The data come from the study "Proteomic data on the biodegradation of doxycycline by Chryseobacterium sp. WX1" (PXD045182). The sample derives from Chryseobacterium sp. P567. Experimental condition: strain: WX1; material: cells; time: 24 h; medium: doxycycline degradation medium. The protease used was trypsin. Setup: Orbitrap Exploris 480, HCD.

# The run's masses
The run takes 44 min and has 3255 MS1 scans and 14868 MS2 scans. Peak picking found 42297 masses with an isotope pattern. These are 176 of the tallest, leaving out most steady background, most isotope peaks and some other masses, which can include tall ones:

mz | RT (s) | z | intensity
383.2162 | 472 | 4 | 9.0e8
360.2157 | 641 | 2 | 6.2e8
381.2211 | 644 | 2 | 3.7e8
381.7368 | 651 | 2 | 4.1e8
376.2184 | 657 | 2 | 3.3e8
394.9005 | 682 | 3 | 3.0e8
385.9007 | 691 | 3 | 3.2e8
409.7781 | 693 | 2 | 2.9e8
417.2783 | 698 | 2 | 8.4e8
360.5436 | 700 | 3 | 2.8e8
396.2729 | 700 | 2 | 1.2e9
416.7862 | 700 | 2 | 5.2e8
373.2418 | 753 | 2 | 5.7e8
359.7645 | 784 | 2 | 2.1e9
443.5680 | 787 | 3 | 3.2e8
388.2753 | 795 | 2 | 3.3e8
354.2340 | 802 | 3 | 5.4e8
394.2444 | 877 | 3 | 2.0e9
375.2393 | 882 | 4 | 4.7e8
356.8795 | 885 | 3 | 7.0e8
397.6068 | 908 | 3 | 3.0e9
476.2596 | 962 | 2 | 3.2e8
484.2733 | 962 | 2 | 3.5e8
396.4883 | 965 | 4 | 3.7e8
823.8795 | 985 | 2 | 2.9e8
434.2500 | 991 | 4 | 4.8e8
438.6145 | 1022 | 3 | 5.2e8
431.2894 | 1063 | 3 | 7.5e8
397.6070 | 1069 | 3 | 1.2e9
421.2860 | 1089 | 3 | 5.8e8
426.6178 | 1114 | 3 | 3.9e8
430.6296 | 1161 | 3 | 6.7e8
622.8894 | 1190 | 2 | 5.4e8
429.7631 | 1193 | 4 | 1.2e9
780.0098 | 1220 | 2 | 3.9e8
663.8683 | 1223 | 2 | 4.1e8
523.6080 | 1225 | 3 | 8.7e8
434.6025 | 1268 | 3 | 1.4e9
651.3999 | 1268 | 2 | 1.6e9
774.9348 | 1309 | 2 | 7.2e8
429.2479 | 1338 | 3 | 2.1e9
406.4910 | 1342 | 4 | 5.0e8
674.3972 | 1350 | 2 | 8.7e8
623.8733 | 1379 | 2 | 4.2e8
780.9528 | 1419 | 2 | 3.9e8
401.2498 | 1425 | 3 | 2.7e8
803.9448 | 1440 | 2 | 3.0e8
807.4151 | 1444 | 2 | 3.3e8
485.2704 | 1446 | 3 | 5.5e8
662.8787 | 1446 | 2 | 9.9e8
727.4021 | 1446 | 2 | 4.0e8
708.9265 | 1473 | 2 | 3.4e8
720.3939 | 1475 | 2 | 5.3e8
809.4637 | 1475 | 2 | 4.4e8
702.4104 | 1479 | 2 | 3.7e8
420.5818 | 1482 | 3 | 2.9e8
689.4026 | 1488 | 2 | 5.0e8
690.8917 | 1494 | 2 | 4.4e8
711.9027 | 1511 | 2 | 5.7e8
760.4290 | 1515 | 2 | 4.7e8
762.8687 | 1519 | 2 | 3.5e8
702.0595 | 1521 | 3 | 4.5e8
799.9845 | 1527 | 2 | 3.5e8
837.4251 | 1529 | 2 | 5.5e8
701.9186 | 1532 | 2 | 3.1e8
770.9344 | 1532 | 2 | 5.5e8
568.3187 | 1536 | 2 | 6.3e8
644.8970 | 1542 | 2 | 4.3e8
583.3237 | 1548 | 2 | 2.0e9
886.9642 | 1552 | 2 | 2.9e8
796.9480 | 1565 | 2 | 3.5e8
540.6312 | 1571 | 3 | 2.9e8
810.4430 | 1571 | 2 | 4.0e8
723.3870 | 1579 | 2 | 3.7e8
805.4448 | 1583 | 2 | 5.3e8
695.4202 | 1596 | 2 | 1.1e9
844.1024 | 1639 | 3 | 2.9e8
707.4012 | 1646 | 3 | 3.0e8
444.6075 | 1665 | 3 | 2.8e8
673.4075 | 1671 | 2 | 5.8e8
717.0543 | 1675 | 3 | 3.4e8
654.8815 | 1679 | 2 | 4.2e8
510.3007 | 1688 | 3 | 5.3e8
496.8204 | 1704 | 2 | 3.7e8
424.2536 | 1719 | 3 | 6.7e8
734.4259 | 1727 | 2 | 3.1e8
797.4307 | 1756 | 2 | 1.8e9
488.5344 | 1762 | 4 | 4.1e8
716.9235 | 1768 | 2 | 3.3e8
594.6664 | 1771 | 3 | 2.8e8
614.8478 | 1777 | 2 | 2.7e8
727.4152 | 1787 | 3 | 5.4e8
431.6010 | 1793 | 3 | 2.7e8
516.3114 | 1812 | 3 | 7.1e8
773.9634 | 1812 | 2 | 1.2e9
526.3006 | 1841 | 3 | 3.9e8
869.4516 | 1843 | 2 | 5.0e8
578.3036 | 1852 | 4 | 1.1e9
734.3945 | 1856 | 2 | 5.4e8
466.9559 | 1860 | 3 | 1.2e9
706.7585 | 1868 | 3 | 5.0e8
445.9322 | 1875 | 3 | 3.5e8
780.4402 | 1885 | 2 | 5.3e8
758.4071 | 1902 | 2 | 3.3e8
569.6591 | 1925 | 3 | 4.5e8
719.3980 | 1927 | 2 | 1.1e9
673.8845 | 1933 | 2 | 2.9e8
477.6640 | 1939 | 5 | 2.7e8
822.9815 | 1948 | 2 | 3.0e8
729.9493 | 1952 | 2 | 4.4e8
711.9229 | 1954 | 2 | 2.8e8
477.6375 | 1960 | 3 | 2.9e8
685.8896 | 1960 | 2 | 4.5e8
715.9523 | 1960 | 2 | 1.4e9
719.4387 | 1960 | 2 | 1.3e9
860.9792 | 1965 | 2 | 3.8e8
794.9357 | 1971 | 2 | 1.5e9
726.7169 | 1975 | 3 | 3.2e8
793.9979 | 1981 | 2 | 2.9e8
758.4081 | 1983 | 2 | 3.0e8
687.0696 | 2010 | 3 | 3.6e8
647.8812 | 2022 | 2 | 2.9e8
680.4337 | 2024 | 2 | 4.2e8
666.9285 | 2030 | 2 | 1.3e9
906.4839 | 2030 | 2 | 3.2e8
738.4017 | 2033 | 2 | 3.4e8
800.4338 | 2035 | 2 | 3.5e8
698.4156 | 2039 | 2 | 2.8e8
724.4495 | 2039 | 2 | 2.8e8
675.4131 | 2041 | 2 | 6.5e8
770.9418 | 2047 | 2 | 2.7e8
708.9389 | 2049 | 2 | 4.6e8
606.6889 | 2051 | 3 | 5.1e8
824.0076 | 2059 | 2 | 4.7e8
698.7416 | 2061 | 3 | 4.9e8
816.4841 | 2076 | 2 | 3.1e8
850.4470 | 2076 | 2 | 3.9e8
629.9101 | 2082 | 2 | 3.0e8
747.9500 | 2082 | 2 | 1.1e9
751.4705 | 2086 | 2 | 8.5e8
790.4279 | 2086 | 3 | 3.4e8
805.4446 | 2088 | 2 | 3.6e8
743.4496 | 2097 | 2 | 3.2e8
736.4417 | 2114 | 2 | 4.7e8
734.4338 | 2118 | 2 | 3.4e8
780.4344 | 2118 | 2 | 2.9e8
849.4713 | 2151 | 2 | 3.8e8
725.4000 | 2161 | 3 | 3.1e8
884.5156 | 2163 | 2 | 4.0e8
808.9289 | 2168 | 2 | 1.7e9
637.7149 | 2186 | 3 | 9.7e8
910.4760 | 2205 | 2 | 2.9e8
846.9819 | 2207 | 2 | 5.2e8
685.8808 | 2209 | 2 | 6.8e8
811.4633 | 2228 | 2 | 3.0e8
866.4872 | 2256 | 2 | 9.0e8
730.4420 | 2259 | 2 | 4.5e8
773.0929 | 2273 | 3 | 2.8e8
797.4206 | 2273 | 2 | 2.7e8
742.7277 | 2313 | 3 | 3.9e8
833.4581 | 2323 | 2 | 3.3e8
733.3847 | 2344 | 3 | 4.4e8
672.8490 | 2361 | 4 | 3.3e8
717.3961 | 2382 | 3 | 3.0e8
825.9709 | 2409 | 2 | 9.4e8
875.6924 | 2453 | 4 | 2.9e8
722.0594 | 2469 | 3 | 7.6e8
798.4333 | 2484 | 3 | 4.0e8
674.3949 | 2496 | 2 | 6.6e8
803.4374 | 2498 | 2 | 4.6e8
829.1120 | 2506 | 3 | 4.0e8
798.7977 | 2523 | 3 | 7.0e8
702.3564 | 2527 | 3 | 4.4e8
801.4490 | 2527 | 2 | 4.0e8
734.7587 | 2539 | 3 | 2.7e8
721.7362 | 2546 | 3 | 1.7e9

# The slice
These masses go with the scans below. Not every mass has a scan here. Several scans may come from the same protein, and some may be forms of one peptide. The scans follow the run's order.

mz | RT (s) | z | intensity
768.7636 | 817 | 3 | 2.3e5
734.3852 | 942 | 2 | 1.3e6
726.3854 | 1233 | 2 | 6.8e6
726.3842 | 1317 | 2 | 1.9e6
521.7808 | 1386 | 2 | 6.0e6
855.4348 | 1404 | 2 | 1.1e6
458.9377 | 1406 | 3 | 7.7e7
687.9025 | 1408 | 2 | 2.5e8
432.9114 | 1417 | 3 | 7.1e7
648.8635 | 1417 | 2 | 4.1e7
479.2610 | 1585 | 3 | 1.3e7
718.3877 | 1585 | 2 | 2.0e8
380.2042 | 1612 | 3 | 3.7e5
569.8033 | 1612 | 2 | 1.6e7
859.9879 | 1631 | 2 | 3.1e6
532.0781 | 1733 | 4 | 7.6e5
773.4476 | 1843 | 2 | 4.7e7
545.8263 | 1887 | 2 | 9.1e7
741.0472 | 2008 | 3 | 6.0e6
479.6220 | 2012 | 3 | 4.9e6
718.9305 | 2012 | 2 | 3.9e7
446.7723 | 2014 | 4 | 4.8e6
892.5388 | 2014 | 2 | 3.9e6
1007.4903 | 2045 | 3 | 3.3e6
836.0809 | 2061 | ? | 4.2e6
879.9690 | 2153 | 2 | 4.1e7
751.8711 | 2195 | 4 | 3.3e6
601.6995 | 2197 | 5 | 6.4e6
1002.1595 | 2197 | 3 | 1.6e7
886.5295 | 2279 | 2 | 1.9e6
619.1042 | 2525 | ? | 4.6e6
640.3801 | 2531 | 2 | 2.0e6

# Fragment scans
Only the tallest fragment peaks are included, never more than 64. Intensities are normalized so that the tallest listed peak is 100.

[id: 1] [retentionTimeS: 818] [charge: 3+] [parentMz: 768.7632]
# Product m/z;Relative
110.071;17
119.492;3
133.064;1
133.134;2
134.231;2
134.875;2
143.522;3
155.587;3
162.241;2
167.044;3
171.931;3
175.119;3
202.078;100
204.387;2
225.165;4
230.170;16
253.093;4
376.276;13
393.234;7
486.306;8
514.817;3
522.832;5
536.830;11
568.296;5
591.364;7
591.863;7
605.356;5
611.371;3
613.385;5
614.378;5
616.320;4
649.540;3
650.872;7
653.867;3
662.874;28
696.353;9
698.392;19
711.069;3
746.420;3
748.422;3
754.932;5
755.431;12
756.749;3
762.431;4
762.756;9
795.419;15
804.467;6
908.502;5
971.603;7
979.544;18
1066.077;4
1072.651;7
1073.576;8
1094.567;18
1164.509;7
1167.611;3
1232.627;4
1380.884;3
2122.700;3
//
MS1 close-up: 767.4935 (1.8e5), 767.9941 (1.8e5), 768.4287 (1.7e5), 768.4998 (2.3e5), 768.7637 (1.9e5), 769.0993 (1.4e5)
Ions assigned: [(110.07, "imm(H)"), (175.12, "y1"), (230.17, "whole tag"), (253.09, "internal HD"), (486.31, "b6++"), (536.83, "b7++"), (568.30, "y5"), (605.36, "b8++"), (616.32, "y11++"), (653.87, "b9-H2O++"), (662.87, "b9++"), (696.35, "y6"), (698.39, "b10++"), (746.42, "b11-NH3++"), (754.93, "b11++"), (755.43, "b11++ M+1"), (762.43, "precursor-H2O+++"), (762.76, "precursor-NH3+++"), (795.42, "y7"), (804.47, "b12++"), (908.50, "y8"), (971.60, "b6"), (979.54, "y9"), (1072.65, "b7"), (1094.57, "y10")]
Rank 1: [TMT6plex]-K[TMT6plex]AAGANTHDALVQANHAR selected as M+1
Confidence: firm

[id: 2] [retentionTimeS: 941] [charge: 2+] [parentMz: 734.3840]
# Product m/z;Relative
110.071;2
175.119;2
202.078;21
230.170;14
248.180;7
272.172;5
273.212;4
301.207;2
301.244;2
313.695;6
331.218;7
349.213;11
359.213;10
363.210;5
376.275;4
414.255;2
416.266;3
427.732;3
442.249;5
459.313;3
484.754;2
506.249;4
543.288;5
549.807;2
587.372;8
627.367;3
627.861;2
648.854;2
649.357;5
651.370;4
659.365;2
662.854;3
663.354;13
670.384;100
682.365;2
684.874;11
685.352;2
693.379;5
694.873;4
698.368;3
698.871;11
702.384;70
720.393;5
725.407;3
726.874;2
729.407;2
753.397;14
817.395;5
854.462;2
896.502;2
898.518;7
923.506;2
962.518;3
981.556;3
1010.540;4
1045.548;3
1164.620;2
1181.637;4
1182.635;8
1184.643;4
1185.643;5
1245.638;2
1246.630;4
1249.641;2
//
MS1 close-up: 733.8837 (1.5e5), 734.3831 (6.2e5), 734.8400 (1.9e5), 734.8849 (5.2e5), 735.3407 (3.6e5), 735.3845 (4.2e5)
Ions assigned: [(230.17, "whole tag"), (331.22, "a1"), (359.21, "b1"), (376.28, "y1"), (442.25, "b2-CH4SO"), (459.31, "y2-CH4SO"), (506.25, "b2"), (587.37, "y3-CH4SO"), (651.37, "y3"), (702.38, "precursor-CH4SO++"), (753.40, "b5-CH4SO"), (817.40, "b5"), (898.52, "y6-CH4SO"), (962.52, "y6")]
Rank 1: [TMT6plex]-EM[Oxidation]PVDQM[Oxidation]K[TMT6plex]
Confidence: good

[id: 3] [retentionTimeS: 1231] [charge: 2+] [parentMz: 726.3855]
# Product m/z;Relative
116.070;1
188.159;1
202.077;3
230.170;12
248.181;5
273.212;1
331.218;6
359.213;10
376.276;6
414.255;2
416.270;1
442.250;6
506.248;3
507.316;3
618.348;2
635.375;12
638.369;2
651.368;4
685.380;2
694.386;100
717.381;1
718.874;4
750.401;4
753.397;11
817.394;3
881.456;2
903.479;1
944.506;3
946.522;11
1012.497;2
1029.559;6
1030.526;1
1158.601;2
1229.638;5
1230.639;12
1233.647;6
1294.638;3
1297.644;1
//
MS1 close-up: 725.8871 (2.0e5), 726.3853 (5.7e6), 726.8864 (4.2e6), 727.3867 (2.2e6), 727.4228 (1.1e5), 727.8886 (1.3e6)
Against scan 2, the neutral mass is about 16.00 Da lighter. Recurring here: scan 2's b1, b2, b5 and y1. Shifted by that mass: that scan's y3 to 635.38, y6 to 946.52.
Ions assigned: [(230.17, "whole tag"), (331.22, "a1"), (359.21, "b1"), (376.28, "y1"), (442.25, "b2-CH4SO"), (506.25, "b2"), (507.32, "y2"), (618.35, "y3-NH3"), (635.38, "y3"), (638.37, "b4-CH4SO"), (694.39, "precursor-CH4SO++"), (717.38, "precursor-H2O++"), (750.40, "y4"), (753.40, "b5-CH4SO"), (817.39, "b5"), (881.46, "b6-CH4SO"), (946.52, "y6"), (1012.50, "b7-CH4SO"), (1029.56, "y7-CH4SO")]
Rank 1: [TMT6plex]-EM[Oxidation]PVDQMK[TMT6plex]
Confidence: firm

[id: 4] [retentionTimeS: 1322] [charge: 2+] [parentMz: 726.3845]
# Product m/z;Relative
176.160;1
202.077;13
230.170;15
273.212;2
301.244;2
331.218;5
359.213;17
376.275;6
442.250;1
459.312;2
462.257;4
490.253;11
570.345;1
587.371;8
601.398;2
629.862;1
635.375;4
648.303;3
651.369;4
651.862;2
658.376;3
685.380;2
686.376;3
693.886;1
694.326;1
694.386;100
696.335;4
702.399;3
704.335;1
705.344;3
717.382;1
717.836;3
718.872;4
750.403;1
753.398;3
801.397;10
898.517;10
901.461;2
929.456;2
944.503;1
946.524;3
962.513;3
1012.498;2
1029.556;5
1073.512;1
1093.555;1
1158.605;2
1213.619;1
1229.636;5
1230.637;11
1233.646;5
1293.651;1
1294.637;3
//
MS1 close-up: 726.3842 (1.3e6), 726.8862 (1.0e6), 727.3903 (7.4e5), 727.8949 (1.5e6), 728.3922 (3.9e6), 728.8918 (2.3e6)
Against scan 2, the neutral mass is about 16.00 Da lighter. The peaks in common include that scan's b1, y1, y3 and y6. Shifted by that mass: that scan's b2 to 490.25, b5 to 801.40.
Ions assigned: [(230.17, "whole tag"), (331.22, "a1"), (359.21, "b1"), (376.28, "y1"), (459.31, "y2-CH4SO"), (462.26, "a2"), (490.25, "b2"), (587.37, "y3-CH4SO"), (651.37, "y3"), (658.38, "a4"), (686.38, "b4"), (694.39, "precursor-CH4SO++"), (702.40, "y4-CH4SO"), (717.38, "precursor-H2O++"), (801.40, "b5"), (898.52, "y6-CH4SO"), (901.46, "a6"), (929.46, "b6"), (944.50, "y6-H2O"), (962.51, "y6"), (1012.50, "b7-CH4SO"), (1029.56, "y7-CH4SO"), (1093.56, "y7")]
Rank 1: [TMT6plex]-EMPVDQM[Oxidation]K[TMT6plex]
Confidence: firm

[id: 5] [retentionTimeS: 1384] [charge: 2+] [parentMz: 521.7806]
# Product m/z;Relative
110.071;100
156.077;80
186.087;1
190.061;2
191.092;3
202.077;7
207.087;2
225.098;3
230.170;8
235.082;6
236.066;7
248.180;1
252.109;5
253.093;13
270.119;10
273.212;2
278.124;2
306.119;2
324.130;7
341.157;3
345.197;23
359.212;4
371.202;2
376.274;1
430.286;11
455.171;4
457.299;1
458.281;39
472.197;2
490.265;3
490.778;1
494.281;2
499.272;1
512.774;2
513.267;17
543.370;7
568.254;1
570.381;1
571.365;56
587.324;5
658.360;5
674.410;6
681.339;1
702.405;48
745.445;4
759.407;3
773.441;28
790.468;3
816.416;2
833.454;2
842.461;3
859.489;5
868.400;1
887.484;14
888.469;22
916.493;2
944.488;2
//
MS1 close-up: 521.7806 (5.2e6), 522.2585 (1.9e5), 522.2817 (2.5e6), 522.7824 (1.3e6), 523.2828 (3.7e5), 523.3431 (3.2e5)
Ions assigned: [(110.07, "imm(H)"), (156.08, "y1"), (186.09, "internal AN"), (230.17, "whole tag"), (252.11, "y2-H2O"), (253.09, "y2-NH3"), (270.12, "y2"), (324.13, "y3-NH3"), (341.16, "y3"), (345.20, "b1"), (430.29, "a2"), (455.17, "y4-NH3"), (458.28, "b2"), (472.20, "y4"), (512.77, "precursor-H2O++"), (513.27, "precursor-NH3++"), (543.37, "a3"), (568.25, "y5-NH3"), (571.37, "b3"), (674.41, "a4"), (681.34, "y6-NH3"), (702.41, "b4"), (745.45, "a5"), (773.44, "b5"), (859.49, "a6"), (887.48, "b6")]
Rank 1: [TMT6plex]-DIIMANH
Confidence: firm

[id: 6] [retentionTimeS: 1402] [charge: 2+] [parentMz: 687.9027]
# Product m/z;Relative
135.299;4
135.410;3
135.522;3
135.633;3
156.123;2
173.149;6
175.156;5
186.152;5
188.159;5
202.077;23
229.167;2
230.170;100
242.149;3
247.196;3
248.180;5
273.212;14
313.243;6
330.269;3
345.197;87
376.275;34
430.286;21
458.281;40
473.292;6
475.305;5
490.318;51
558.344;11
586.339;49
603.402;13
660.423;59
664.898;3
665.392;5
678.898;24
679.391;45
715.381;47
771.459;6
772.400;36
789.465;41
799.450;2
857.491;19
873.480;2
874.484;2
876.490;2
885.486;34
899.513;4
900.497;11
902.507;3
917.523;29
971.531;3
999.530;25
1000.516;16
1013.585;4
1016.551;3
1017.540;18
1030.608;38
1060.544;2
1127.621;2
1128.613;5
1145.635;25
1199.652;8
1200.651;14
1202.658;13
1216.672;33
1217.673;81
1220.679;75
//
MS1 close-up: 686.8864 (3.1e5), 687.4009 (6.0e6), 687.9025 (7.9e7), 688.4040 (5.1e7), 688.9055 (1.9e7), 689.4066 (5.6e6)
Ions assigned: [(230.17, "whole tag"), (242.15, "internal LQ"), (345.20, "b1"), (376.28, "y1"), (430.29, "a2"), (458.28, "b2"), (473.29, "y2-NH3"), (490.32, "y2"), (558.34, "a3"), (586.34, "b3"), (603.40, "y3"), (660.42, "y4"), (678.90, "precursor-H2O++"), (679.39, "precursor-NH3++"), (715.38, "b4"), (771.46, "y5-H2O"), (772.40, "b5"), (789.47, "y5"), (857.49, "a6"), (885.49, "b6"), (899.51, "y6-H2O"), (900.50, "y6-NH3"), (917.52, "y6"), (971.53, "a7"), (999.53, "b7"), (1013.59, "y7-NH3"), (1030.61, "y7")]
Rank 1: [TMT6plex]-DLQEGINK[TMT6plex]
Confidence: firm

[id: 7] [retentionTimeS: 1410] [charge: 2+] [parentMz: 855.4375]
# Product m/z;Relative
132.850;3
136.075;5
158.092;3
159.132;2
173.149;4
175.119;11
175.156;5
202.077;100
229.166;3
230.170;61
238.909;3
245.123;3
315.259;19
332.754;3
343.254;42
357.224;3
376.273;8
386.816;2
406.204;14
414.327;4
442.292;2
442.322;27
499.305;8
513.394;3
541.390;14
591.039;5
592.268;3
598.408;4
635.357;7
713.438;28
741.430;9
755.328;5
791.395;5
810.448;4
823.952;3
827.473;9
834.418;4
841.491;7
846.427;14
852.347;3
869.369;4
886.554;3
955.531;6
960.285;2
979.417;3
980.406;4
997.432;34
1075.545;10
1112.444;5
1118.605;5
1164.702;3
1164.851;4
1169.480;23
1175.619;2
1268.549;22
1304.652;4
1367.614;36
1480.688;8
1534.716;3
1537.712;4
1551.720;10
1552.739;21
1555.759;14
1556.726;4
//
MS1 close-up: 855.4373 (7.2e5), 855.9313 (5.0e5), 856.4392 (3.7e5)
Ions assigned: [(136.08, "imm(Y)"), (158.09, "y1-NH3"), (175.12, "y1"), (230.17, "whole tag"), (245.12, "y2-NH3"), (315.26, "a1"), (343.25, "b1"), (406.20, "y4"), (414.33, "a2"), (442.32, "b2"), (513.39, "a3"), (541.39, "b3"), (592.27, "y6"), (598.41, "b4"), (713.44, "b5"), (755.33, "y7"), (841.49, "b6"), (846.43, "precursor-H2O++"), (852.35, "y8-NH3"), (869.37, "y8"), (955.53, "b7"), (979.42, "y9-H2O"), (980.41, "y9-NH3"), (997.43, "y9"), (1118.61, "b8"), (1169.48, "y11"), (1175.62, "b9"), (1268.55, "y12"), (1304.65, "b10"), (1367.61, "y13")]
Rank 1: [TMT6plex]-IVVGDQNYGEGSSR
Confidence: firm

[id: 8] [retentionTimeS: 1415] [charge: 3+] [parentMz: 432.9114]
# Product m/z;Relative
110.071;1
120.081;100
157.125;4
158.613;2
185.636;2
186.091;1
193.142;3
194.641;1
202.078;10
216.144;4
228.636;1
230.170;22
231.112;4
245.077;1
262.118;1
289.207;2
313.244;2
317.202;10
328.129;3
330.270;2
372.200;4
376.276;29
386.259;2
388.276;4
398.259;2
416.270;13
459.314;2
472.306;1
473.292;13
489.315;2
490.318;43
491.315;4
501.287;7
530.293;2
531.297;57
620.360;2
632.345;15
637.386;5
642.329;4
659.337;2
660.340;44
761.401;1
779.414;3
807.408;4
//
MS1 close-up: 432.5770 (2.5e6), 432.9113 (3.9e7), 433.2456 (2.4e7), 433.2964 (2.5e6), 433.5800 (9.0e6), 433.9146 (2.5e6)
Ions assigned: [(120.08, "imm(F)"), (230.17, "whole tag"), (245.08, "internal DE"), (262.12, "internal FN"), (289.21, "a1"), (317.20, "b1"), (376.28, "y1"), (388.28, "a2"), (398.26, "b2-H2O"), (416.27, "b2"), (472.31, "y2-H2O"), (473.29, "y2-NH3"), (490.32, "y2"), (531.30, "b3"), (620.36, "y3-NH3"), (632.35, "a4"), (637.39, "y3"), (642.33, "b4-H2O"), (660.34, "b4"), (779.41, "a5"), (807.41, "b5")]
Rank 1: [TMT6plex]-SVDEFNK[TMT6plex]
Confidence: firm

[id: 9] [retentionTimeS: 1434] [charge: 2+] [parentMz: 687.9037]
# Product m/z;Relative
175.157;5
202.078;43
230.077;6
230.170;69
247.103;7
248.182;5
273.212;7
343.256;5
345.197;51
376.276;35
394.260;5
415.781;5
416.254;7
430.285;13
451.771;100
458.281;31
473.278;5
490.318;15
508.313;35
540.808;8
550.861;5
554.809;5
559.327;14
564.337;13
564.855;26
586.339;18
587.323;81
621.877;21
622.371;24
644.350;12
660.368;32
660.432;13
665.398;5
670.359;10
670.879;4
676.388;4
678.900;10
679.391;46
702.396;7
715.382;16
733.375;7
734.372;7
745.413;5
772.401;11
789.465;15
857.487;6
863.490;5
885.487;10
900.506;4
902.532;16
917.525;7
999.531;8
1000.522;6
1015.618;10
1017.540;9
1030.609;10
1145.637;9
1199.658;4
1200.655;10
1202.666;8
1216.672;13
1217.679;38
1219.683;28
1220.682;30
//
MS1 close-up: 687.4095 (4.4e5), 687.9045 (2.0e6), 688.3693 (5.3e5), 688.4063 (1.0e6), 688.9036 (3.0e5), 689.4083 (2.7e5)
Same precursor as scan 6. Shared peaks include that scan's b5, b6, b7, y1, y2, y5, y6 and y7.
Ions assigned: [(230.17, "whole tag"), (345.20, "b1"), (376.28, "y1"), (430.29, "a2"), (458.28, "b2"), (490.32, "y2"), (586.34, "b3"), (678.90, "precursor-H2O++"), (679.39, "precursor-NH3++"), (715.38, "b4"), (772.40, "b5"), (789.47, "y5"), (857.49, "a6"), (885.49, "b6"), (900.51, "y6-NH3"), (917.53, "y6"), (999.53, "b7"), (1030.61, "y7")]
Rank 1: [TMT6plex]-DLQEGINK[TMT6plex]
Confidence: firm

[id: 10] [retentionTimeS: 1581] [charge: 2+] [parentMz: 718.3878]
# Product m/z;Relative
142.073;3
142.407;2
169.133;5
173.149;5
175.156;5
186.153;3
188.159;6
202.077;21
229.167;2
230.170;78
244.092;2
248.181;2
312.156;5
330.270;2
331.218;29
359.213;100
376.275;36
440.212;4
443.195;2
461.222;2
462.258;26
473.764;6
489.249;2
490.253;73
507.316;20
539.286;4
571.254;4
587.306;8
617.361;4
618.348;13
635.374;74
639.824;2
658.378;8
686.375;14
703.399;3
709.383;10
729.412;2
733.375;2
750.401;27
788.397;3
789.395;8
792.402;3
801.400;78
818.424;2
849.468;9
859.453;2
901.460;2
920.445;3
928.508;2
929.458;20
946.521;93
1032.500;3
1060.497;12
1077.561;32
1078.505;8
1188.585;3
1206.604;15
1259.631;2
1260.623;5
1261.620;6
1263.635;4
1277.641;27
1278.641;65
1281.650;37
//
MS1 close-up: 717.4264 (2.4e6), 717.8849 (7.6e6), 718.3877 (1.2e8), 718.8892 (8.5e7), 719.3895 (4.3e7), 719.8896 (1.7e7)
Relative to scan 4, the neutral mass is about 15.99 Da lighter. Shared peaks include that scan's b1, b2, b4, b5, b6 and y1. Shifted by that mass: that scan's y3 to 635.37, y6 to 946.52, y7 to 1077.56.
Ions assigned: [(230.17, "whole tag"), (244.09, "internal DQ"), (312.16, "internal PVD"), (331.22, "a1"), (359.21, "b1"), (376.28, "y1"), (440.21, "internal PVDQ"), (443.20, "internal MPVD"), (462.26, "a2"), (473.76, "y6++"), (490.25, "b2"), (507.32, "y2"), (539.29, "y7++"), (571.25, "internal PVDQM"), (587.31, "b3"), (617.36, "y3-H2O"), (618.35, "y3-NH3"), (635.37, "y3"), (658.38, "a4"), (686.38, "b4"), (709.38, "precursor-H2O++"), (733.38, "y4-NH3"), (750.40, "y4"), (801.40, "b5"), (849.47, "y5"), (901.46, "a6"), (928.51, "y6-H2O"), (929.46, "b6"), (946.52, "y6"), (1032.50, "a7"), (1060.50, "b7"), (1077.56, "y7")]
Rank 1: [TMT6plex]-EMPVDQMK[TMT6plex]
Confidence: firm

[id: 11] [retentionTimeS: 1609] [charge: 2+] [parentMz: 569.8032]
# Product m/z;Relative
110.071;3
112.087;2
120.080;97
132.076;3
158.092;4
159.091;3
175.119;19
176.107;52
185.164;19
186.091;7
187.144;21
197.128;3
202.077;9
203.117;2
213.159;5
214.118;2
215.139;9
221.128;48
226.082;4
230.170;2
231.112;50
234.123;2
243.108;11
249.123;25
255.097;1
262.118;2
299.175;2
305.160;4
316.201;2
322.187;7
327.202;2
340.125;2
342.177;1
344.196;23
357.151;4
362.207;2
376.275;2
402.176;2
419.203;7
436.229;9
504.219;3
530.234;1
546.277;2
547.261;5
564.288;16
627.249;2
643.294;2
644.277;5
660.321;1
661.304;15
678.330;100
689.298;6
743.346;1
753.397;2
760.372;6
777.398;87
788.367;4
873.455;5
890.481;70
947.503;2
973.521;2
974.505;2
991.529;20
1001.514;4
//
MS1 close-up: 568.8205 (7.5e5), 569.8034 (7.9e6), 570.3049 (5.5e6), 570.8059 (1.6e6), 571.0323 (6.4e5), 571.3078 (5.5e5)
Ions assigned: [(112.09, "imm(R-NH3)"), (120.08, "imm(F)"), (158.09, "y1-NH3"), (175.12, "y1"), (185.16, "internal LV-CO"), (187.14, "internal TL-CO"), (197.13, "internal TL-H2O"), (213.16, "internal LV"), (214.12, "internal VN"), (215.14, "internal TL"), (221.13, "a2"), (231.11, "b2-H2O"), (234.12, "internal NF-CO"), (243.11, "internal NQ"), (249.12, "b2"), (262.12, "internal NF"), (305.16, "y2-NH3"), (322.19, "y2"), (327.20, "internal LVN"), (342.18, "internal VNQ"), (344.20, "b3-H2O"), (357.15, "internal NQN"), (362.21, "b3"), (419.20, "y3-NH3"), (436.23, "y3"), (504.22, "internal NQNF"), (546.28, "y4-H2O"), (547.26, "y4-NH3"), (564.29, "y4"), (661.30, "y5-NH3"), (678.33, "y5"), (760.37, "y6-NH3"), (777.40, "y6"), (873.46, "y7-NH3"), (890.48, "y7"), (973.52, "y8-H2O"), (974.51, "y8-NH3"), (991.53, "y8")]
Rank 1: FTLVNQNFR
Confidence: firm

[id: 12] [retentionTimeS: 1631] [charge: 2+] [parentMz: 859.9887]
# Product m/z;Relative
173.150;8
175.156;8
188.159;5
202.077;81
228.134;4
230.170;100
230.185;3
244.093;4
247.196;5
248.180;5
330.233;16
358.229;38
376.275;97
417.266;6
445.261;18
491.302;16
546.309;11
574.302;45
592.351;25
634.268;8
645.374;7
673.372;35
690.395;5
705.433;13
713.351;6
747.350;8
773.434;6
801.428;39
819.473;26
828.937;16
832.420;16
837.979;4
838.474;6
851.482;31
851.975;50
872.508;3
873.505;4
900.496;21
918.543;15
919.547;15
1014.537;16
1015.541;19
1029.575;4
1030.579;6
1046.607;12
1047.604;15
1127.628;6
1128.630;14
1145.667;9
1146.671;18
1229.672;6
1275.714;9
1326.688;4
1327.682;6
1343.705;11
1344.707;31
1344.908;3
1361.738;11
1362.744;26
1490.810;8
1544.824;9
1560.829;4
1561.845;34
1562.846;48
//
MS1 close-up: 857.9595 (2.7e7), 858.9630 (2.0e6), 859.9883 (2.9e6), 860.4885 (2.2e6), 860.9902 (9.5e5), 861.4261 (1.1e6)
Ions assigned: [(228.13, "internal VQ"), (230.17, "whole tag"), (330.23, "a1"), (358.23, "b1"), (376.28, "y1"), (417.27, "a2"), (445.26, "b2"), (491.30, "y2"), (546.31, "a3"), (574.30, "b3"), (592.35, "y3"), (645.37, "a4"), (673.37, "b4"), (705.43, "y4"), (773.43, "a5"), (801.43, "b5"), (819.47, "y5"), (851.48, "precursor-NH3++"), (872.51, "a6"), (900.50, "b6"), (918.54, "y6"), (919.55, "y6 M+1"), (1014.54, "b7"), (1015.54, "b7 M+1"), (1029.58, "y7-NH3"), (1046.61, "y7"), (1047.60, "y7 M+1"), (1127.63, "b8"), (1145.67, "y8"), (1343.71, "b10"), (1344.71, "y10-NH3"), (1361.74, "y10")]
Rank 1: [TMT6plex]-QSEVQVNLTDK[TMT6plex]
Confidence: firm

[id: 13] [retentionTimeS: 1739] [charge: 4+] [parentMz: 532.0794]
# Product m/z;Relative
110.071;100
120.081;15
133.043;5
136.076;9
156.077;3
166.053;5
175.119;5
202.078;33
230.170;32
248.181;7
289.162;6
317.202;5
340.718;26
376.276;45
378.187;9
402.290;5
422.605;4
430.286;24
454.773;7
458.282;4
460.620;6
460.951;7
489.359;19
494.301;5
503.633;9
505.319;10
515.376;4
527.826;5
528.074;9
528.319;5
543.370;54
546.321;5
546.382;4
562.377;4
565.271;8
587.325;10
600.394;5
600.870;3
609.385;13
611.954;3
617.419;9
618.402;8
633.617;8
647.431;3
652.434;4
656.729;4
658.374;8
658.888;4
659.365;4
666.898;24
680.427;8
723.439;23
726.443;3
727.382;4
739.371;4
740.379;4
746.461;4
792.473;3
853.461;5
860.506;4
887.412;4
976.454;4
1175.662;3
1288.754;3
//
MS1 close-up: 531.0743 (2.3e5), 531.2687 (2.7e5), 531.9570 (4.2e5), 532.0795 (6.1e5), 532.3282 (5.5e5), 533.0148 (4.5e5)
Ions assigned: [(110.07, "imm(H)"), (230.17, "whole tag"), (317.20, "b1"), (340.72, "b4++"), (376.28, "y1"), (402.29, "a2"), (422.61, "b7+++"), (430.29, "b2"), (454.77, "b6++"), (460.62, "b8+++"), (460.95, "b8+++ M+1"), (489.36, "y2"), (503.63, "b9+++"), (515.38, "a3"), (527.83, "precursor-NH3++++"), (528.07, "precursor-NH3++++ M+1"), (528.32, "y9+++"), (543.37, "b3"), (546.32, "b10+++"), (600.39, "y3-NH3"), (600.87, "y6-NH3++"), (609.39, "y6++"), (617.42, "y3"), (652.43, "a4"), (666.90, "y7++"), (680.43, "b4"), (723.44, "y8++"), (746.46, "y4"), (860.51, "y5")]
Rank 1: [TMT6plex]-SIIHLDK[TMT6plex]NEQLK[TMT6plex]
Confidence: firm

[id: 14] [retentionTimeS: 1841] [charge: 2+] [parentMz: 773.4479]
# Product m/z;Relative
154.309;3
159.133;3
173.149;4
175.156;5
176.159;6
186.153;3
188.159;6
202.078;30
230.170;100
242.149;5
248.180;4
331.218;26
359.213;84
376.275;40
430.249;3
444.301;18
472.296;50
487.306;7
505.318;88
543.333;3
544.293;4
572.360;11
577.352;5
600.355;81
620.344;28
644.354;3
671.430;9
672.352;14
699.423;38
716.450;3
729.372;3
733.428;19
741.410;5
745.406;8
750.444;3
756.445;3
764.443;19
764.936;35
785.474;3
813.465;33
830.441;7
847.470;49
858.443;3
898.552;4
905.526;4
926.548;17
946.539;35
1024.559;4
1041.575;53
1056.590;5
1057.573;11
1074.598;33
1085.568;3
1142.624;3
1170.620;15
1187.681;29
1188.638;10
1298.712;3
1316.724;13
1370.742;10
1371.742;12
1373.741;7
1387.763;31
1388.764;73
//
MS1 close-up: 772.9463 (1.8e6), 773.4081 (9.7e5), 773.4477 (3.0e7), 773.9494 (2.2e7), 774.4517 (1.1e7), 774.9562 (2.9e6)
Ions assigned: [(230.17, "whole tag"), (242.15, "internal IQ"), (331.22, "a1"), (359.21, "b1"), (376.28, "y1"), (444.30, "a2"), (472.30, "b2"), (487.31, "y2-H2O"), (505.32, "y2"), (572.36, "a3"), (600.36, "b3"), (620.34, "y3"), (671.43, "a4"), (699.42, "b4"), (733.43, "y4"), (764.44, "precursor-H2O++"), (764.94, "precursor-NH3++"), (785.47, "a5"), (813.47, "b5"), (830.44, "y5-NH3"), (847.47, "y5"), (898.55, "a6"), (926.55, "b6"), (946.54, "y6"), (1024.56, "b7-NH3"), (1041.58, "b7"), (1056.59, "y7-H2O"), (1057.57, "y7-NH3"), (1074.60, "y7"), (1142.62, "a8"), (1170.62, "b8"), (1187.68, "y8")]
Rank 1: [TMT6plex]-EIQVNLDEK[TMT6plex]
Confidence: firm

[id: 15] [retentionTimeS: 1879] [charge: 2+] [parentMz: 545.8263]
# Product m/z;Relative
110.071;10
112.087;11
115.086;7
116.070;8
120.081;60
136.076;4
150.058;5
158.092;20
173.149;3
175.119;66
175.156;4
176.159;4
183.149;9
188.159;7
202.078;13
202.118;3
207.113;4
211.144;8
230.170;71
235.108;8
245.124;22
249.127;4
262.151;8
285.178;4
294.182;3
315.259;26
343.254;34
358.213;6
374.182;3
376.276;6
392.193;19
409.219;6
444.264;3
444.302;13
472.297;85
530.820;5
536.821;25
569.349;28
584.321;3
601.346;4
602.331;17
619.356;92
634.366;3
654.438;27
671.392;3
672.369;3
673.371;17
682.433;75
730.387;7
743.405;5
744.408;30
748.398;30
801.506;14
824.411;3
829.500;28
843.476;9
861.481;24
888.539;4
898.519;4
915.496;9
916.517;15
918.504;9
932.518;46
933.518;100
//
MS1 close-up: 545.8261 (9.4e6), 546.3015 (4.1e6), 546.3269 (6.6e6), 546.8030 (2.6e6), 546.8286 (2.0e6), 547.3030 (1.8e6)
Ions assigned: [(112.09, "imm(R-NH3)"), (120.08, "imm(F)"), (158.09, "y1-NH3"), (175.12, "y1"), (183.15, "internal PI-CO"), (207.11, "internal FS-CO"), (211.14, "internal PI"), (230.17, "whole tag"), (235.11, "internal FS"), (245.12, "y2-NH3"), (262.15, "y2"), (315.26, "a1"), (343.25, "b1"), (358.21, "internal PIF"), (392.19, "y3-NH3"), (409.22, "y3"), (444.30, "a2"), (472.30, "b2"), (536.82, "precursor-H2O++"), (569.35, "b3"), (601.35, "y5-H2O"), (602.33, "y5-NH3"), (619.36, "y5"), (654.44, "a4"), (682.43, "b4"), (730.39, "y6-H2O"), (748.40, "y6"), (801.51, "a5"), (829.50, "b5"), (898.52, "b6-H2O")]
Rank 1: [TMT6plex]-IEPIFSR
Confidence: firm

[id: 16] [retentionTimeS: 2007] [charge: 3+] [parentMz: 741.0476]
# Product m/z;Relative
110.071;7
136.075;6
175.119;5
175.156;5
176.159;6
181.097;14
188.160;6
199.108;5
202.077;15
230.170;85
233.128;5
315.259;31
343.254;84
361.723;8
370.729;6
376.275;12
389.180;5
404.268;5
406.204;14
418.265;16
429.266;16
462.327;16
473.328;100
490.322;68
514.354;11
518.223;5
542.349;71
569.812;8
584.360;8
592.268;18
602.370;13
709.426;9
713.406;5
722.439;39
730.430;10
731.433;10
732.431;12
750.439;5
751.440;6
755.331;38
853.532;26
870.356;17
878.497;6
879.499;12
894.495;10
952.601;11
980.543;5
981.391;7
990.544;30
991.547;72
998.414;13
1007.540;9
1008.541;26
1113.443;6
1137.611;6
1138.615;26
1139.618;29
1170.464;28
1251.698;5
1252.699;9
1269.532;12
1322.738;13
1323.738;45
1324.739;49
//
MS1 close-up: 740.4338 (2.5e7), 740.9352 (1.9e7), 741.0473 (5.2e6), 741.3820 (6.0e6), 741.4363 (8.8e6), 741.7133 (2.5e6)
Against scan 7, this peptide measures about 511.26 Da heavier. The peaks in common include scan 7's y1, y4, y6 and y7.
Ions assigned: [(136.08, "imm(Y)"), (175.12, "y1"), (230.17, "whole tag"), (389.18, "y4-NH3"), (406.20, "y4"), (429.27, "b3"), (514.35, "a4"), (518.22, "y5-NH3"), (542.35, "b4"), (592.27, "y6"), (722.44, "b6-H2O"), (755.33, "y7"), (853.53, "b7"), (870.36, "y8"), (952.60, "b8"), (981.39, "y9-NH3"), (998.41, "y9"), (1113.44, "y10"), (1170.46, "y11"), (1269.53, "y12")]
Rank 1: [TMT6plex]-AAGIPTIVVGDQN[Deamidated]YGEGSSR
Confidence: firm

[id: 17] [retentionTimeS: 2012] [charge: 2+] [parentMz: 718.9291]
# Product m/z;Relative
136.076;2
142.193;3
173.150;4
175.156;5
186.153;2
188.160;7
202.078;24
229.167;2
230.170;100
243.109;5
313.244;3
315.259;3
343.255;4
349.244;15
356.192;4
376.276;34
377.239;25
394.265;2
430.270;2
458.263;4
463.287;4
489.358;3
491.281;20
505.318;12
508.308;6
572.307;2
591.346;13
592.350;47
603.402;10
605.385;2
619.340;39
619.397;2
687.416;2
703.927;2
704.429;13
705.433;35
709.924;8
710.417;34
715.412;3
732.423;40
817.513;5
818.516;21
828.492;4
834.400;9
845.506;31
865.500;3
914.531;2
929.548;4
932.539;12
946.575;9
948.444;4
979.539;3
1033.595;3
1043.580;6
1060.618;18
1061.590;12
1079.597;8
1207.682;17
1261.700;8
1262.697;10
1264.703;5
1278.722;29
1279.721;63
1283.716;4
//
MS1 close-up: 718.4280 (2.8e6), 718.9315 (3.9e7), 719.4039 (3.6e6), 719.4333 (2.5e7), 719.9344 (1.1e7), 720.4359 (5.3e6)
Ions assigned: [(230.17, "whole tag"), (243.11, "internal NQ"), (349.24, "a1"), (356.19, "internal NQL"), (376.28, "y1"), (377.24, "b1"), (463.29, "a2"), (491.28, "b2"), (505.32, "y2"), (591.35, "a3"), (592.35, "y3"), (619.34, "b3"), (704.43, "a4"), (705.43, "y4"), (709.92, "precursor-H2O++"), (710.42, "precursor-NH3++"), (732.42, "b4"), (817.51, "a5"), (818.52, "y5"), (845.51, "b5"), (914.53, "b6-H2O"), (929.55, "y6-NH3"), (932.54, "b6"), (946.58, "y6"), (1043.58, "b7-H2O"), (1060.62, "y7"), (1061.59, "b7")]
Rank 1: [TMT6plex]-FNQLISEK[TMT6plex]
Confidence: firm

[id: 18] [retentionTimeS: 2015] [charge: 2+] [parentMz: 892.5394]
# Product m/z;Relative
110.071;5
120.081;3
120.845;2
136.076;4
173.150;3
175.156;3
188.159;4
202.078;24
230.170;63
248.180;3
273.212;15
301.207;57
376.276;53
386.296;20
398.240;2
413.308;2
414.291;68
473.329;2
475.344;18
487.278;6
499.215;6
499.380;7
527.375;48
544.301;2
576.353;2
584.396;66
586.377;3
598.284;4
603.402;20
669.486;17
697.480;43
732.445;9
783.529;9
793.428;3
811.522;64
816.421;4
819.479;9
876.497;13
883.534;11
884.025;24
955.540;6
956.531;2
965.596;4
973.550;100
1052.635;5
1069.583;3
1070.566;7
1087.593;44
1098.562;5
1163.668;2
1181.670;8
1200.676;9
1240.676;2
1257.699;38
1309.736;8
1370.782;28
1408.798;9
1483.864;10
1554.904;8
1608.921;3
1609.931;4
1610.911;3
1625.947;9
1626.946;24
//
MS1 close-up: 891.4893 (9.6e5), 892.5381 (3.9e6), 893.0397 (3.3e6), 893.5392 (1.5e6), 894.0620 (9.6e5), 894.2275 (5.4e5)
Ions assigned: [(230.17, "whole tag"), (273.21, "a1"), (301.21, "b1"), (376.28, "y1"), (386.30, "a2"), (398.24, "internal LGIN"), (414.29, "b2"), (475.34, "y2"), (487.28, "y7++"), (499.22, "internal PGSEQ"), (499.38, "a3"), (527.38, "b3"), (544.30, "y8++"), (584.40, "b4"), (586.38, "y3-NH3"), (598.28, "internal PGSEQV"), (603.40, "y3"), (669.49, "a5"), (697.48, "b5"), (732.45, "y4"), (783.53, "a6"), (811.52, "b6"), (819.48, "y5"), (876.50, "y6"), (883.53, "precursor-H2O++"), (884.03, "precursor-NH3++"), (955.54, "y7-H2O"), (956.53, "y7-NH3"), (965.60, "b8"), (973.55, "y7"), (1052.64, "b9"), (1069.58, "y8-H2O"), (1070.57, "y8-NH3"), (1087.59, "y8"), (1163.67, "b10-H2O"), (1181.67, "b10"), (1200.68, "y9"), (1240.68, "y10-NH3"), (1257.70, "y10"), (1309.74, "b11"), (1370.78, "y11"), (1408.80, "b12"), (1483.86, "y12")]
Rank 1: [TMT6plex]-AILGINPGSEQVK[TMT6plex]
Confidence: firm

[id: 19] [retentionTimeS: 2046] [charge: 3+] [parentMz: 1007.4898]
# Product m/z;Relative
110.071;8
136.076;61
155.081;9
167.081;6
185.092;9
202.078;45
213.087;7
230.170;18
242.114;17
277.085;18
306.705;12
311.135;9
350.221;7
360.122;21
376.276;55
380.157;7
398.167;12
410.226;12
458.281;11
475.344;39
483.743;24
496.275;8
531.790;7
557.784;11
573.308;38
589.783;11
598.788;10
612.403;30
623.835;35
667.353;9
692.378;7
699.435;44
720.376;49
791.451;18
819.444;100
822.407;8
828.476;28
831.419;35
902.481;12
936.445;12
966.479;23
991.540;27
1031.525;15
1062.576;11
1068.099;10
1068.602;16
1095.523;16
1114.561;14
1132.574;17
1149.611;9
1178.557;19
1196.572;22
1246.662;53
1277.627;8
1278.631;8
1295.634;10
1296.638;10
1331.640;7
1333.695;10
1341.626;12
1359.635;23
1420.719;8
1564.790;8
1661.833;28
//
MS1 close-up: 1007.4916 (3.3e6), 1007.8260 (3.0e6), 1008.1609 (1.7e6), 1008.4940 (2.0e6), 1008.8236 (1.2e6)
Ions assigned: [(110.07, "imm(H)"), (136.08, "imm(Y)"), (155.08, "internal PG"), (167.08, "internal SP-H2O"), (185.09, "internal SP"), (230.17, "whole tag"), (242.11, "internal PGS"), (277.09, "internal M[Oxidation]E"), (306.71, "y3++"), (350.22, "y4++"), (376.28, "y1"), (458.28, "b2"), (475.34, "y2"), (496.28, "y6++"), (531.79, "y7++"), (573.31, "b3"), (612.40, "y3"), (623.84, "y9++"), (667.35, "y10++"), (692.38, "a4"), (699.44, "y4"), (720.38, "b4"), (791.45, "a5"), (819.44, "b5"), (828.48, "y5"), (831.42, "y14++"), (902.48, "b6-CH4SO"), (966.48, "b6"), (991.54, "y6"), (1031.53, "b7-CH4SO"), (1062.58, "y7"), (1095.52, "b7"), (1132.57, "y8-NH3"), (1149.61, "y8"), (1178.56, "b8-H2O"), (1196.57, "b8"), (1246.66, "y9"), (1295.63, "b9-CH4SO"), (1296.64, "b9-CH4SO M+1"), (1331.64, "a9"), (1333.70, "y10"), (1341.63, "b9-H2O"), (1359.64, "b9"), (1420.72, "y11"), (1564.79, "y13"), (1661.83, "y14")]
Rank 1: [TMT6plex]-LDDFVM[Oxidation]ETYPGSSSPSAYESHVK[TMT6plex]
Confidence: firm

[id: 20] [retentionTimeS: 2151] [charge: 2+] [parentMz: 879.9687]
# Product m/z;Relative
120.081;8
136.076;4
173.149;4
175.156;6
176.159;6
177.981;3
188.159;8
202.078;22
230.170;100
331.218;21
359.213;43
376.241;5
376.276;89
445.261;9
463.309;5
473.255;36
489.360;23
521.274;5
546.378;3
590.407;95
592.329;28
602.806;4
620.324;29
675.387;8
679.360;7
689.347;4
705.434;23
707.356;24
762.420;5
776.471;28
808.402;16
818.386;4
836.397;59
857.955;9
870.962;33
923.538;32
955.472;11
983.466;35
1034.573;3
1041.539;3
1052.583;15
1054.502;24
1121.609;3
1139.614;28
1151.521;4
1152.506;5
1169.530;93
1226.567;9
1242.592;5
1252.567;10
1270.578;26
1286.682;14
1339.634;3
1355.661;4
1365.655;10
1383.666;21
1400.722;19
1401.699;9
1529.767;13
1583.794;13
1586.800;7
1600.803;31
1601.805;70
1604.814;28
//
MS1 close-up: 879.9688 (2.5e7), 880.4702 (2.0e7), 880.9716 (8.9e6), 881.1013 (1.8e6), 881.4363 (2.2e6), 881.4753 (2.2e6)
Ions assigned: [(120.08, "imm(F)"), (230.17, "whole tag"), (331.22, "a1"), (359.21, "b1"), (376.28, "y1"), (445.26, "a2"), (473.26, "b2"), (489.36, "y2"), (590.41, "y3"), (592.33, "a3"), (620.32, "b3"), (679.36, "a4"), (689.35, "b4-H2O"), (705.43, "y4"), (707.36, "b4"), (776.47, "y5"), (808.40, "a5"), (818.39, "b5-H2O"), (836.40, "b5"), (870.96, "precursor-H2O++"), (923.54, "y6"), (955.47, "a6"), (983.47, "b6"), (1034.57, "y7-H2O"), (1052.58, "y7"), (1054.50, "b7"), (1121.61, "y8-H2O"), (1139.61, "y8"), (1151.52, "b8-H2O"), (1152.51, "b8-NH3"), (1169.53, "b8"), (1252.57, "b9-H2O"), (1270.58, "b9"), (1286.68, "y9"), (1355.66, "a10"), (1365.66, "b10-H2O"), (1383.67, "b10"), (1400.72, "y10")]
Rank 1: [TMT6plex]-ENFSEFADTIK[TMT6plex]
Confidence: firm

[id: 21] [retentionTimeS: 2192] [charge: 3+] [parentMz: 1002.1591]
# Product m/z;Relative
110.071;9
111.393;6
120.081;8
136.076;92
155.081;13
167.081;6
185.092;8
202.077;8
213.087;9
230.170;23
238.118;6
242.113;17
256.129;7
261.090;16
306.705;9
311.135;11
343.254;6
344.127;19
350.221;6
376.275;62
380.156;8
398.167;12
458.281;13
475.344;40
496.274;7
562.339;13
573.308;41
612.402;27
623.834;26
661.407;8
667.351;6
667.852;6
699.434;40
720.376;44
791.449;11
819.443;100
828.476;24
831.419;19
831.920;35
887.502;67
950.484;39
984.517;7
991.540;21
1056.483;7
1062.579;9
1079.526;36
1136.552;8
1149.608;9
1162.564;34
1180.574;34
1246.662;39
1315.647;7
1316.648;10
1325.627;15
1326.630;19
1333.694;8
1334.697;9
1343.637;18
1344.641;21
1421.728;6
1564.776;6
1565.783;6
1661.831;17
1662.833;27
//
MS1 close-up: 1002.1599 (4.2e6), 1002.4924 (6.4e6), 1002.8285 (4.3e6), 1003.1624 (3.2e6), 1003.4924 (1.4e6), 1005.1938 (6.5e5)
Against scan 19, this peptide measures about 15.99 Da lighter. Recurring here: scan 19's y8, y9, y9++, y10, y10++, y13, y14 and y14++. Shifted by that mass: that scan's b6 to 950.48, b7 to 1079.53, b8 to 1180.57, b9 to 1343.64.
Ions assigned: [(110.07, "imm(H)"), (120.08, "imm(F)"), (136.08, "imm(Y)"), (155.08, "internal PG"), (167.08, "internal SP-H2O"), (185.09, "internal SP"), (230.17, "whole tag"), (238.12, "internal PSA-H2O"), (242.11, "internal PGS"), (256.13, "internal PSA"), (261.09, "internal ME"), (306.71, "y3++"), (343.25, "b1"), (350.22, "y4++"), (376.28, "y1"), (458.28, "b2"), (475.34, "y2"), (496.27, "y6++"), (573.31, "b3"), (612.40, "y3"), (623.83, "y9++"), (667.35, "y10++"), (667.85, "y10++ M+1"), (699.43, "y4"), (720.38, "b4"), (791.45, "a5"), (819.44, "b5"), (828.48, "y5"), (831.42, "y14++"), (831.92, "y14++ M+1"), (950.48, "b6"), (991.54, "y6"), (1062.58, "y7"), (1079.53, "b7"), (1149.61, "y8"), (1162.56, "b8-H2O"), (1180.57, "b8"), (1246.66, "y9"), (1315.65, "a9"), (1316.65, "a9 M+1"), (1325.63, "b9-H2O"), (1326.63, "b9-H2O M+1"), (1333.69, "y10"), (1334.70, "y10 M+1"), (1343.64, "b9"), (1344.64, "b9 M+1"), (1564.78, "y13"), (1565.78, "y13 M+1"), (1661.83, "y14"), (1662.83, "y14 M+1")]
Rank 1: [TMT6plex]-LDDFVMETYPGSSSPSAYESHVK[TMT6plex]
Confidence: firm

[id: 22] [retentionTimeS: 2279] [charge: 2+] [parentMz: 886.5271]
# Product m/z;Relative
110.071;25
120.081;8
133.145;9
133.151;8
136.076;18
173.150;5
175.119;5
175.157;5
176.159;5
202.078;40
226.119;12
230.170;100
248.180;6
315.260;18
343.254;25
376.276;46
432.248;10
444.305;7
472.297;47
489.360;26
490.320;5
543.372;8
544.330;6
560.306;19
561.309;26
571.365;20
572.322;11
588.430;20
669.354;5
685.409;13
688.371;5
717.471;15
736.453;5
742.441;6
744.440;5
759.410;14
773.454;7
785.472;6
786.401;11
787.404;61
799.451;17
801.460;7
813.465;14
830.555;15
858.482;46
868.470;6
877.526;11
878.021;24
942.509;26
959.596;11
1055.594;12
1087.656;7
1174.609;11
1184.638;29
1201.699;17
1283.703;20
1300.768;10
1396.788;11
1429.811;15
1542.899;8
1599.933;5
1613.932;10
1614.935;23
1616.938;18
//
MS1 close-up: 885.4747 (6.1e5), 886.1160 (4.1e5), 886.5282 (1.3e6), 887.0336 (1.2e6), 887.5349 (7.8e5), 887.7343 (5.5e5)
Ions assigned: [(230.17, "whole tag"), (315.26, "a1"), (343.25, "b1"), (376.28, "y1"), (444.31, "a2"), (472.30, "b2"), (489.36, "y2"), (543.37, "a3"), (544.33, "y7++"), (571.37, "b3"), (588.43, "y3"), (685.41, "b4"), (717.47, "y4"), (785.47, "a5"), (813.47, "b5"), (830.56, "y5"), (877.53, "precursor-H2O++"), (878.02, "precursor-NH3++"), (942.51, "b6"), (959.60, "y6"), (1055.59, "b7"), (1087.66, "y7"), (1184.64, "b8"), (1201.70, "y8"), (1283.70, "b9"), (1300.77, "y9"), (1396.79, "b10"), (1429.81, "y10")]
Rank 1: [TMT6plex]-IEVNQELEVLK[TMT6plex]
Confidence: good

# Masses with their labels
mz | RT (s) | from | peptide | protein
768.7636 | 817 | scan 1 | [TMT6plex]-K[TMT6plex]AAGANTHDALVQANHAR selected as M+1 | Efflux RND transporter permease subunit (A0A411DQD1)
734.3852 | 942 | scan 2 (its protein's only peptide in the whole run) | [TMT6plex]-EM[Oxidation]PVDQM[Oxidation]K[TMT6plex] | Gliding motility protein GldC (A0A0N0IYH9) (rests on one peptide)
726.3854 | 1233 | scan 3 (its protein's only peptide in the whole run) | [TMT6plex]-EM[Oxidation]PVDQMK[TMT6plex] | Gliding motility protein GldC (A0A0N0IYH9) (rests on one peptide)
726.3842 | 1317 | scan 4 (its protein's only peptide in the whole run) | [TMT6plex]-EMPVDQM[Oxidation]K[TMT6plex] | Gliding motility protein GldC (A0A0N0IYH9) (rests on one peptide)
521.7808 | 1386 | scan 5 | [TMT6plex]-DIIMANH | Aconitate hydratase A (A0A411DNX2)
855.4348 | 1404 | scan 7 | [TMT6plex]-IVVGDQNYGEGSSR | Aconitate hydratase A (A0A411DNX2)
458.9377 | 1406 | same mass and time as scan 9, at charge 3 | [TMT6plex]-DLQEGINK[TMT6plex] | Aconitate hydratase A (A0A411DNX2)
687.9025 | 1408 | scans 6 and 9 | [TMT6plex]-DLQEGINK[TMT6plex] | Aconitate hydratase A (A0A411DNX2)
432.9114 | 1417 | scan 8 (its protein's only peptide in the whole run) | [TMT6plex]-SVDEFNK[TMT6plex] | Cell division protein FtsX (A0AAD0Z0A6) (rests on one peptide)
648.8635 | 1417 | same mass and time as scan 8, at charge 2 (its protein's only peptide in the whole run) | [TMT6plex]-SVDEFNK[TMT6plex] | Cell division protein FtsX (A0AAD0Z0A6) (rests on one peptide)
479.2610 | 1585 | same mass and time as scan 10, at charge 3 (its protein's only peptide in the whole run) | [TMT6plex]-EMPVDQMK[TMT6plex] | Gliding motility protein GldC (A0A0N0IYH9) (rests on one peptide)
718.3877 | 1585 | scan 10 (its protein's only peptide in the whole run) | [TMT6plex]-EMPVDQMK[TMT6plex] | Gliding motility protein GldC (A0A0N0IYH9) (rests on one peptide)
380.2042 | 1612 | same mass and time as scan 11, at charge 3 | FTLVNQNFR | rsmH
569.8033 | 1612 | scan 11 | FTLVNQNFR | rsmH
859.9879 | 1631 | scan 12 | [TMT6plex]-QSEVQVNLTDK[TMT6plex] | Efflux RND transporter permease subunit (A0A411DQD1)
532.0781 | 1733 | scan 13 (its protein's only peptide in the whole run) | [TMT6plex]-SIIHLDK[TMT6plex]NEQLK[TMT6plex] | WYL domain-containing protein (A0AAD0Z043) (rests on one peptide)
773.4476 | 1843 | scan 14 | [TMT6plex]-EIQVNLDEK[TMT6plex] | Efflux RND transporter permease subunit (A0A411DQD1)
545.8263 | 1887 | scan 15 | [TMT6plex]-IEPIFSR | Efflux RND transporter permease subunit (A0A411DQD1)
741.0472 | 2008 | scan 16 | [TMT6plex]-AAGIPTIVVGDQN[Deamidated]YGEGSSR | Aconitate hydratase A (A0A411DNX2)
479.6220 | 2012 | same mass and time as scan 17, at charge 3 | [TMT6plex]-FNQLISEK[TMT6plex] | N-acetyltransferase (A0AAD0YZ10)
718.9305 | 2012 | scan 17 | [TMT6plex]-FNQLISEK[TMT6plex] | N-acetyltransferase (A0AAD0YZ10)
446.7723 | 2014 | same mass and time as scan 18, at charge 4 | [TMT6plex]-AILGINPGSEQVK[TMT6plex] | Aconitate hydratase A (A0A411DNX2)
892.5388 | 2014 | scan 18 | [TMT6plex]-AILGINPGSEQVK[TMT6plex] | Aconitate hydratase A (A0A411DNX2)
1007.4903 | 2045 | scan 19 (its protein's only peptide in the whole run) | [TMT6plex]-LDDFVM[Oxidation]ETYPGSSSPSAYESHVK[TMT6plex] | Cytochrome C biogenesis protein CcsB (A0A411DTT0) (rests on one peptide)
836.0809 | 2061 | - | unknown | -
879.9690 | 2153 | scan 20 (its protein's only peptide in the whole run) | [TMT6plex]-ENFSEFADTIK[TMT6plex] | TetR/AcrR family transcriptional regulator (A0A411DP61) (rests on one peptide)
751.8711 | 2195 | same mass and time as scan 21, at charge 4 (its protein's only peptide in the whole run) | [TMT6plex]-LDDFVMETYPGSSSPSAYESHVK[TMT6plex] | Cytochrome C biogenesis protein CcsB (A0A411DTT0) (rests on one peptide)
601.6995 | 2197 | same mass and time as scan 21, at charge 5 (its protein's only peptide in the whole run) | [TMT6plex]-LDDFVMETYPGSSSPSAYESHVK[TMT6plex] | Cytochrome C biogenesis protein CcsB (A0A411DTT0) (rests on one peptide)
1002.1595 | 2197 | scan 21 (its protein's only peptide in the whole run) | [TMT6plex]-LDDFVMETYPGSSSPSAYESHVK[TMT6plex] | Cytochrome C biogenesis protein CcsB (A0A411DTT0) (rests on one peptide)
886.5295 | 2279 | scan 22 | [TMT6plex]-IEVNQELEVLK[TMT6plex] | rsmH
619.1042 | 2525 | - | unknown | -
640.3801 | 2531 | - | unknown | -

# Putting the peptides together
- Scans 1, 12, 14 and 15: 4 peptides of Efflux RND transporter permease subunit (EU348_15835, A0A411DQD1, Chryseobacterium indologenes). These scans cover residues 161-167, 183-191, 624-634 and 947-964 of its 1062 residues.
- Scans 5, 6, 7, 9, 16 and 18: 5 peptides of Aconitate hydratase A (EU348_13135, A0A411DNX2, Chryseobacterium indologenes). These scans cover residues 107-114, 386-398, 627-646 and 725-731 of its 755 residues.
- Scans 11 and 22: 2 peptides of Ribosomal RNA small subunit methyltransferase H (rsmH, A0A411DSC1, Chryseobacterium indologenes). These scans cover residues 66-74 and 201-211 of its 297 residues.